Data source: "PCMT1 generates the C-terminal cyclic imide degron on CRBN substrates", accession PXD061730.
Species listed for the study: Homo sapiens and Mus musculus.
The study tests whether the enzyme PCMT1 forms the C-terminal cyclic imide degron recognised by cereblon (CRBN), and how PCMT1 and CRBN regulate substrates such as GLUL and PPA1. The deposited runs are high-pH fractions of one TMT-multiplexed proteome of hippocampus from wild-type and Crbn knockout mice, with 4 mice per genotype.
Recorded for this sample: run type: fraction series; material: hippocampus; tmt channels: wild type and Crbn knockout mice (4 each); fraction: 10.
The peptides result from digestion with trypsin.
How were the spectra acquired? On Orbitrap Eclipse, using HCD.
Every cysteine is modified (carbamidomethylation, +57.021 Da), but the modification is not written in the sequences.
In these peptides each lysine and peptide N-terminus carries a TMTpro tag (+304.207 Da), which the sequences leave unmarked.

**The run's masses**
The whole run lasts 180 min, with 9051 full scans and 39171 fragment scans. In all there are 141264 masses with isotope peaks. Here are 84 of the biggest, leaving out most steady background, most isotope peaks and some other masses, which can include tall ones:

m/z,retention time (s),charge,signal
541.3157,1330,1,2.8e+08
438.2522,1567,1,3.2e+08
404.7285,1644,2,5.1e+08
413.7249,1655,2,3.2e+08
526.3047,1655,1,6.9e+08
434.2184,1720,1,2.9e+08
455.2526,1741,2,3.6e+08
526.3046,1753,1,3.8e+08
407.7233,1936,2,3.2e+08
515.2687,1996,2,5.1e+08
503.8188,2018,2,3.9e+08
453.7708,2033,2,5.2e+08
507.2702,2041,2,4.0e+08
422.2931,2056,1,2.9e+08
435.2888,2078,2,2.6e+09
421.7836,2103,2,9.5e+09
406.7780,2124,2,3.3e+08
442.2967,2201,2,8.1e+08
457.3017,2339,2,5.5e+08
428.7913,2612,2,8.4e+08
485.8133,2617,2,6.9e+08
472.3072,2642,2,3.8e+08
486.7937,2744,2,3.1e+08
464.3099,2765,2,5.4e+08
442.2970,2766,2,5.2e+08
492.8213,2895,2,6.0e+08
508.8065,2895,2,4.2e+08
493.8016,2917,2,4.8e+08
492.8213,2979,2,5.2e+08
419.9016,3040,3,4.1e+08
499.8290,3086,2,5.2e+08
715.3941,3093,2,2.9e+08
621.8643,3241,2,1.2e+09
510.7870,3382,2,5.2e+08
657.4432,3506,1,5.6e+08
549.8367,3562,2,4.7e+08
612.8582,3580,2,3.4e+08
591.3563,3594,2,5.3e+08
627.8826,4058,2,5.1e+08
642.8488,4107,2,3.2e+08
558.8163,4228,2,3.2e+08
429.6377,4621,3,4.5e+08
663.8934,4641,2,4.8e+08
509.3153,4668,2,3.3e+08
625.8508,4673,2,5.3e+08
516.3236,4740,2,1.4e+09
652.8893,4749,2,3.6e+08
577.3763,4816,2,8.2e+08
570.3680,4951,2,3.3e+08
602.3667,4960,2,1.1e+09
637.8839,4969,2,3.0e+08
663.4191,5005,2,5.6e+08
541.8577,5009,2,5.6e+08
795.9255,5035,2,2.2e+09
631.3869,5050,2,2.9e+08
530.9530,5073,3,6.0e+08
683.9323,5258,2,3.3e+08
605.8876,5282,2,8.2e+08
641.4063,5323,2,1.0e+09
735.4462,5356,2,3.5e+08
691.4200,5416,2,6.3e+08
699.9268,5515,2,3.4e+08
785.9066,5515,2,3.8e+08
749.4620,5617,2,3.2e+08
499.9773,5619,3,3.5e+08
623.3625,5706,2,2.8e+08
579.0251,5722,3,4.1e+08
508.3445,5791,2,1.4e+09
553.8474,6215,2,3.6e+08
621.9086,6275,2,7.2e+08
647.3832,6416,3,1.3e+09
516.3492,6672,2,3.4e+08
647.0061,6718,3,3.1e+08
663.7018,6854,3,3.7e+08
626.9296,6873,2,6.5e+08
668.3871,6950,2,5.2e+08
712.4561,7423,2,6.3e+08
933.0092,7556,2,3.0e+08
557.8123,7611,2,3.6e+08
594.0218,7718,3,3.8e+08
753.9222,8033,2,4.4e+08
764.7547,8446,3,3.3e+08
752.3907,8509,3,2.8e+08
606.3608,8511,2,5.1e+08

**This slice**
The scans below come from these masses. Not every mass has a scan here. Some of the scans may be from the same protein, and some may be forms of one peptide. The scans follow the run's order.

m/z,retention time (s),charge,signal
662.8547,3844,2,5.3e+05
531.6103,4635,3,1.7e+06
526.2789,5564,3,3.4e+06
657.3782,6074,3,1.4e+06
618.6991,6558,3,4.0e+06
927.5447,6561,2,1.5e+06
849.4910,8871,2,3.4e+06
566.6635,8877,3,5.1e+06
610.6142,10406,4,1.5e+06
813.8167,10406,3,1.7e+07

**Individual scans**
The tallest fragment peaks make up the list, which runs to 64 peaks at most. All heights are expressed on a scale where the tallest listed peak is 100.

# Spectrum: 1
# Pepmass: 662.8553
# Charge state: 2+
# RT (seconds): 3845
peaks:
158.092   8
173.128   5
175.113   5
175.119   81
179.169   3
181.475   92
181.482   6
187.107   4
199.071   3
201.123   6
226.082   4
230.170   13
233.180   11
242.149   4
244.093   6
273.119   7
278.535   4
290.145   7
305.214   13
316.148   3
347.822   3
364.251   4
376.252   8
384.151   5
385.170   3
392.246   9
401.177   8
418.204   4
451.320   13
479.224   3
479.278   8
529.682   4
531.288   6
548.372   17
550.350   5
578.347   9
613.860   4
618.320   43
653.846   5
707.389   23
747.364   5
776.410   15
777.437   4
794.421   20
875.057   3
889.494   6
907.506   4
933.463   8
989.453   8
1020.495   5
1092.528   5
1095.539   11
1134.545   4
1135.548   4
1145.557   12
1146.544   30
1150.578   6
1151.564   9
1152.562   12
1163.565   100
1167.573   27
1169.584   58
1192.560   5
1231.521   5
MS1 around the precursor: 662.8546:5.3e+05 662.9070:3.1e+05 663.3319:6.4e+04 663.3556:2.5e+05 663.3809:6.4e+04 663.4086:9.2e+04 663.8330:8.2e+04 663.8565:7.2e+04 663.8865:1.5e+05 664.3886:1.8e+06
Annotated peaks: y1 +R = 175.12, y2 +N(deam) = 290.15, y3 +Q = 418.20, y4 +L = 531.29, y5 +S = 618.32, y6 +E = 747.36, y8 +SV = 933.46, b1 +S = 392.25, b2 +S = 479.28, b3 +V = 578.35, b4 +E = 707.39, b5 +S = 794.42, b6 +L = 907.51, y1-NH3 = 158.09, y2-NH3 = 273.12, y3-NH3 = 401.18, b5-H2O = 776.41, b6-H2O = 889.49, a1 = 364.25, a3 = 550.35, precursor-H2O^2 = 653.85, internal SVE = 316.15, whole tag = 305.21
Best match: SSVESLQN(deam)R - confident, 99%
From: TNF receptor-associated factor 3 (Traf3, Q60803)

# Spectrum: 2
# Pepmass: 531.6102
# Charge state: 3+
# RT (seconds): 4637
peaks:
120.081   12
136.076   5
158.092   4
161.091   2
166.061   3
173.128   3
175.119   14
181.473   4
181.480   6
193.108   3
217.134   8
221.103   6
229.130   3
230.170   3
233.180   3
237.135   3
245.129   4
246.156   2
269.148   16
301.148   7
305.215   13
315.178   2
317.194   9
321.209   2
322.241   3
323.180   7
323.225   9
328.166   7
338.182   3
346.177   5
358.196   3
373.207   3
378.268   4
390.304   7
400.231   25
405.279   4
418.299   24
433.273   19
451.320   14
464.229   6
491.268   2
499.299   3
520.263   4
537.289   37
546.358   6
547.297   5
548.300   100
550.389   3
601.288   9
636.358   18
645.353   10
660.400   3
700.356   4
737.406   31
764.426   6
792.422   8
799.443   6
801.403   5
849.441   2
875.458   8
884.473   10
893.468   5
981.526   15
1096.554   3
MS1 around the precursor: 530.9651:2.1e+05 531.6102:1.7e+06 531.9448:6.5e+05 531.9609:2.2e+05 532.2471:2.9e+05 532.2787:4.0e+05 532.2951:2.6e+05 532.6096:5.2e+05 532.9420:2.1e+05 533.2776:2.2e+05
Annotated peaks: y1 +R = 175.12, y2 +A = 246.16, y3 +A = 317.19, y4 +M(ox) = 464.23, y5 +H = 601.29, y5^2 = 301.15, y6 +V = 700.36, y7 +T = 801.40, b1 +Q = 433.27, b2 +D = 548.30, b3 +P = 645.35, b4 +F = 792.42, b5 +T = 893.47, y1-NH3 = 158.09, y2-NH3 = 229.13, y4-CH4SO = 400.23, y5-CH4SO = 537.29, y5-CH4SO^2 = 269.15, y6-CH4SO = 636.36, y7-CH4SO = 737.41, y8-CH4SO = 884.47, y9-CH4SO = 981.53, y10-CH4SO = 1096.55, b5-H2O = 875.46, a1 = 405.28, a4 = 764.43, internal PFT-H2O = 328.17, internal TVH = 338.18, internal PFT = 346.18, Imm-F = 120.08, whole tag = 305.22
Best match: QDPFTVHM(ox)AAR - confident, 99%
From: V-type proton ATPase subunit H (Atp6v1h, Q8BVE3)

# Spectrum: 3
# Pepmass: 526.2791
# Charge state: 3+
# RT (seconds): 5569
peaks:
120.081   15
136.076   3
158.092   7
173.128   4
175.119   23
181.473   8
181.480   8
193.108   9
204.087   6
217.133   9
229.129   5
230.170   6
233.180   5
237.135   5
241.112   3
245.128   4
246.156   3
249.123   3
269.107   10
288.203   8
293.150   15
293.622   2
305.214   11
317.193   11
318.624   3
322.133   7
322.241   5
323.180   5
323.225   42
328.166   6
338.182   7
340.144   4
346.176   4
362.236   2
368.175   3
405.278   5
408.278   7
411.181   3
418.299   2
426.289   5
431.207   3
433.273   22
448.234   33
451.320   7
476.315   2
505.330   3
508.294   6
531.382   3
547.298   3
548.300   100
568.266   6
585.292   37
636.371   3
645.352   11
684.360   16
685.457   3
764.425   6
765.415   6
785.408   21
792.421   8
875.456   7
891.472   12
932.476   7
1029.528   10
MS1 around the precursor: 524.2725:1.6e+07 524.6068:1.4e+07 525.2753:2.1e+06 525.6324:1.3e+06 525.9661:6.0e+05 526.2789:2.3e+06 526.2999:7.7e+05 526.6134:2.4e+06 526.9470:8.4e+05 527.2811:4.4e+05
Against scan 2, this peptide measures about 15.99 Da lighter. Shared peaks include scan 2's b1, b2, b3, b4, y1, y2 and y3. Shifted by that mass, divided by the ion's charge: scan 2's y4 to 448.23, y5 to 585.29, y5^2 to 293.15, y6 to 684.36, y7 to 785.41.
Annotated peaks: y1 +R = 175.12, y2 +A = 246.16, y3 +A = 317.19, y4 +M = 448.23, y5 +H = 585.29, y5^2 = 293.15, y6 +V = 684.36, y7 +T = 785.41, y8 +F = 932.48, y9 +P = 1029.53, b1 +Q = 433.27, b2 +D = 548.30, b3 +P = 645.35, b4 +F = 792.42, y1-NH3 = 158.09, y2-NH3 = 229.13, y4-NH3 = 431.21, y5-NH3 = 568.27, b5-H2O = 875.46, a1 = 405.28, a4 = 764.43, internal PF-CO = 217.13, internal VH = 237.14, internal HM-CO = 241.11, internal PF = 245.13, internal FT = 249.12, internal HM = 269.11, internal PFT-H2O = 328.17, internal TVH = 338.18, internal HMA = 340.14, internal PFT = 346.18, internal VHM = 368.18, internal HMAA = 411.18, Imm-F = 120.08, whole tag = 305.21
Best match: QDPFTVHMAAR - confident, 99%
From: V-type proton ATPase subunit H (Atp6v1h, Q8BVE3)

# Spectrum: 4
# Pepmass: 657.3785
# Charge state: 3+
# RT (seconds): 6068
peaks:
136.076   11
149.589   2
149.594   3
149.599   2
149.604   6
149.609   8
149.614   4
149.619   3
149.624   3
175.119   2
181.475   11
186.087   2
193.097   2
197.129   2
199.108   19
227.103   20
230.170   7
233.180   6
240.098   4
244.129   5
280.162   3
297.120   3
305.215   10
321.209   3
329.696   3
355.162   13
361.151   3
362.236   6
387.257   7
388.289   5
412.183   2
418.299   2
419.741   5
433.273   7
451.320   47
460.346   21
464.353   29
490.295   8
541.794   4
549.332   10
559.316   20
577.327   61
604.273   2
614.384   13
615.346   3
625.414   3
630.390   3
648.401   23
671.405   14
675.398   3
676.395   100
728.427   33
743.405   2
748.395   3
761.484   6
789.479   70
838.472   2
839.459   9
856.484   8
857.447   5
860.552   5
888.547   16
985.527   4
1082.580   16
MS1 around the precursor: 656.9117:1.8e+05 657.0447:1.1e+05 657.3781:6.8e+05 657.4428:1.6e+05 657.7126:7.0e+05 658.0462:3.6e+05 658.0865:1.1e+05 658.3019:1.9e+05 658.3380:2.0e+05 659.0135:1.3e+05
Annotated peaks: y1 +K = 451.32, y2 +Y = 614.38, y3 +G = 671.41, y4 +G = 728.43, y5 +Q = 856.48, y6 +E = 985.53, y7 +P = 1082.58, y7^2 = 541.79, b1 +G = 362.24, b2 +A = 433.27, b3 +G = 490.30, b4 +S = 577.33, b5 +V = 676.40, b6 +L = 789.48, b7 +V = 888.55, y5-NH3 = 839.46, b4-H2O = 559.32, a4 = 549.33, a5 = 648.40, a6 = 761.48, a7 = 860.55, internal QG = 186.09, internal VP = 197.13, internal PE-CO = 199.11, internal PE = 227.10, internal GSV = 244.13, internal PEQ = 355.16, internal PEQG = 412.18, Imm-Y = 136.08, whole tag = 305.22
Best match: GAGSVLVPEQGGYK - confident, 99%
From: TNF receptor-associated factor 3 (Traf3, Q60803)

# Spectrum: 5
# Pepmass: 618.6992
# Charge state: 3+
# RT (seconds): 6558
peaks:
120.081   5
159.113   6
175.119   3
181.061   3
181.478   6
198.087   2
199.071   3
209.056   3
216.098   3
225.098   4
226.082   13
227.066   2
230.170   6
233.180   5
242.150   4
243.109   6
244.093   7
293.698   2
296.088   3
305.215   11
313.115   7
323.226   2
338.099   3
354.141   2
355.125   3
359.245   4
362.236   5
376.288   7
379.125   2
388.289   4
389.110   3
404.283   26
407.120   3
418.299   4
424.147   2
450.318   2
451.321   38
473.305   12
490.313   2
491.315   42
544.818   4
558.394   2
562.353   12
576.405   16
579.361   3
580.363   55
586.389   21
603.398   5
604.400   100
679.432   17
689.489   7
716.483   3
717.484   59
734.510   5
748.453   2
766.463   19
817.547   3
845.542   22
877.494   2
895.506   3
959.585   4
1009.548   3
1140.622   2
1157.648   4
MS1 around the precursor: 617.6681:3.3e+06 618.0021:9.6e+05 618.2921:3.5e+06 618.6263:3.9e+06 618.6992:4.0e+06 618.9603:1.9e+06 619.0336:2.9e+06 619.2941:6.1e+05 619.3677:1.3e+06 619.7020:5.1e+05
Annotated peaks: y1 +K = 451.32, y2 +E = 580.36, y3 +V = 679.43, y4 +S = 766.46, y5 +E = 895.51, y6 +N = 1009.55, b1 +V = 404.28, b2 +S = 491.32, b3 +L = 604.40, b4 +L = 717.48, b5 +Q = 845.54, b6 +N = 959.59, y2-H2O = 562.35, y4-H2O = 748.45, y5-H2O = 877.49, b2-H2O = 473.31, b3-H2O = 586.39, b8-H2O = 1157.65, a1 = 376.29, a3 = 576.41, a4 = 689.49, a5 = 817.55, internal NE-CO = 216.10, internal NE-H2O = 226.08, internal LQ = 242.15, internal QN = 243.11, internal NE = 244.09, whole tag = 305.22
Best match: VSLLQNESVEK - confident, 99%
From: TNF receptor-associated factor 3 (Traf3, Q60803)

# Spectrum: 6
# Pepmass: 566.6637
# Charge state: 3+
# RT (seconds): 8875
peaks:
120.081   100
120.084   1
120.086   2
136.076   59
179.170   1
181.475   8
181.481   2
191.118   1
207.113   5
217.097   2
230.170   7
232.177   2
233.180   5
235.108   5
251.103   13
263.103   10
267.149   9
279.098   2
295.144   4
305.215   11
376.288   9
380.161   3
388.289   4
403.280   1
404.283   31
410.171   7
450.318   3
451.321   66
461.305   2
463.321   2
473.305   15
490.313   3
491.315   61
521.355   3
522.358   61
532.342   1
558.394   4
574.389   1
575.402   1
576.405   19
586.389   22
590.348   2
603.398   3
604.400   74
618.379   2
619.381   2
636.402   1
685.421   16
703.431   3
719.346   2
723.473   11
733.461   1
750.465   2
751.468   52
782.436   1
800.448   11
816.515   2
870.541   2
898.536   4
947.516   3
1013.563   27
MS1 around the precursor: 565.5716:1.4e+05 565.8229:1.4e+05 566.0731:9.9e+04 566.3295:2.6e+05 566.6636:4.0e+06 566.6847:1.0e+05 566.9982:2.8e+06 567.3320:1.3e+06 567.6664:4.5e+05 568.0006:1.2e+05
Annotated peaks: y1 +K = 451.32, y2 +A = 522.36, y3 +Y = 685.42, y4 +D = 800.45, y5 +F = 947.52, b1 +V = 404.28, b2 +S = 491.32, b3 +I = 604.40, b4 +F = 751.47, b5 +F = 898.54, b6 +D = 1013.56, y4-H2O = 782.44, b2-H2O = 473.31, b3-H2O = 586.39, b4-H2O = 733.46, a1 = 376.29, a2 = 463.32, a3 = 576.41, a4 = 723.47, a5 = 870.54, internal YA-CO = 207.11, internal YA = 235.11, internal DY-CO = 251.10, internal FD = 263.10, internal FF-CO = 267.15, internal DY = 279.10, internal FF = 295.14, internal FFD = 410.17, Imm-F = 120.08, Imm-Y = 136.08, whole tag = 305.22
Best match: VSIFFDYAK - confident, 99%
From: V-type proton ATPase subunit H (Atp6v1h, Q8BVE3)

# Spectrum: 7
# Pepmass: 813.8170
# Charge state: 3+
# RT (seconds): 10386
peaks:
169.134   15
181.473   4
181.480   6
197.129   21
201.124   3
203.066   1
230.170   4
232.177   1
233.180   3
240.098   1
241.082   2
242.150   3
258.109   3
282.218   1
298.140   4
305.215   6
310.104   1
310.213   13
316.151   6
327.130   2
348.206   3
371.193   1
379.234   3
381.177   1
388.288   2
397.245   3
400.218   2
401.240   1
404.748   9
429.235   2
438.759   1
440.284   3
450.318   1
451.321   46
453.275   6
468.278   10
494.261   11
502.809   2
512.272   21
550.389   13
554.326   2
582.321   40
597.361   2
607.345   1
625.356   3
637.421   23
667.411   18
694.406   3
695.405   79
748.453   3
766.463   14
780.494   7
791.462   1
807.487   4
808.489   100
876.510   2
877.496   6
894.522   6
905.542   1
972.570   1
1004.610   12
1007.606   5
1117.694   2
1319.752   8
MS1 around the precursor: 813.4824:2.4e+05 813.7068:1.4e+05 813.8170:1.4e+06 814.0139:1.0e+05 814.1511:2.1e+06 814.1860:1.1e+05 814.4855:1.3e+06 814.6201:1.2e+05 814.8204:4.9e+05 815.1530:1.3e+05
Annotated peaks: y1 +K = 451.32, y2 +V = 550.39, y3 +S = 637.42, y4 +E = 766.46, y5 +Q = 894.52, y6 +L = 1007.61, b1 +Y = 468.28, b2 +N = 582.32, b3 +I = 695.41, b4 +I = 808.49, b5 +P = 905.54, b6 +V = 1004.61, b7 +L = 1117.69, b9 +SD = 1319.75, y4-H2O = 748.45, y5-H2O = 876.51, y5-NH3 = 877.50, y5-H2O^2 = 438.76, b4-NH3 = 791.46, a1 = 440.28, a2 = 554.33, a3 = 667.41, a4 = 780.49, internal PV-CO = 169.13, internal PV = 197.13, internal LS = 201.12, internal SD = 203.07, internal QE-H2O = 240.10, internal LQ = 242.15, internal QE = 258.11, internal LSD-H2O = 298.14, internal IPV = 310.21, internal LSD = 316.15, internal LQE = 371.19, internal PVLS = 397.25, internal LSDI = 429.24, internal PVLSD = 512.27, internal PVLSDI = 625.36, whole tag = 305.22
Best match: YNIIPVLSDILQESVK - confident, 99%
From: V-type proton ATPase subunit H (Atp6v1h, Q8BVE3)

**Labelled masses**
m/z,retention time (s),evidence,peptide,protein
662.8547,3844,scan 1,SSVESLQN(deam)R,Traf3
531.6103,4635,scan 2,QDPFTVHM(ox)AAR,Atp6v1h
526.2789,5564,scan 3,QDPFTVHMAAR,Atp6v1h
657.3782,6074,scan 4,GAGSVLVPEQGGYK,Traf3
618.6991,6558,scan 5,VSLLQNESVEK,Traf3
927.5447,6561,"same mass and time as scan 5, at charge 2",VSLLQNESVEK,Traf3
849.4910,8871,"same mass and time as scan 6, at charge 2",VSIFFDYAK,Atp6v1h
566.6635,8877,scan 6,VSIFFDYAK,Atp6v1h
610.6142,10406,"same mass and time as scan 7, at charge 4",YNIIPVLSDILQESVK,Atp6v1h
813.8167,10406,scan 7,YNIIPVLSDILQESVK,Atp6v1h

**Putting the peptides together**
- Scans 1, 4 and 5: 3 peptides of TNF receptor-associated factor 3 (Traf3, Q60803). These scans cover residues 26-39, 273-283 and 351-359 of its 567 residues.
- Scans 2, 3, 6 and 7: 3 peptides of V-type proton ATPase subunit H (Atp6v1h, Q8BVE3). These scans cover residues 108-116, 133-143 and 263-278 of its 483 residues.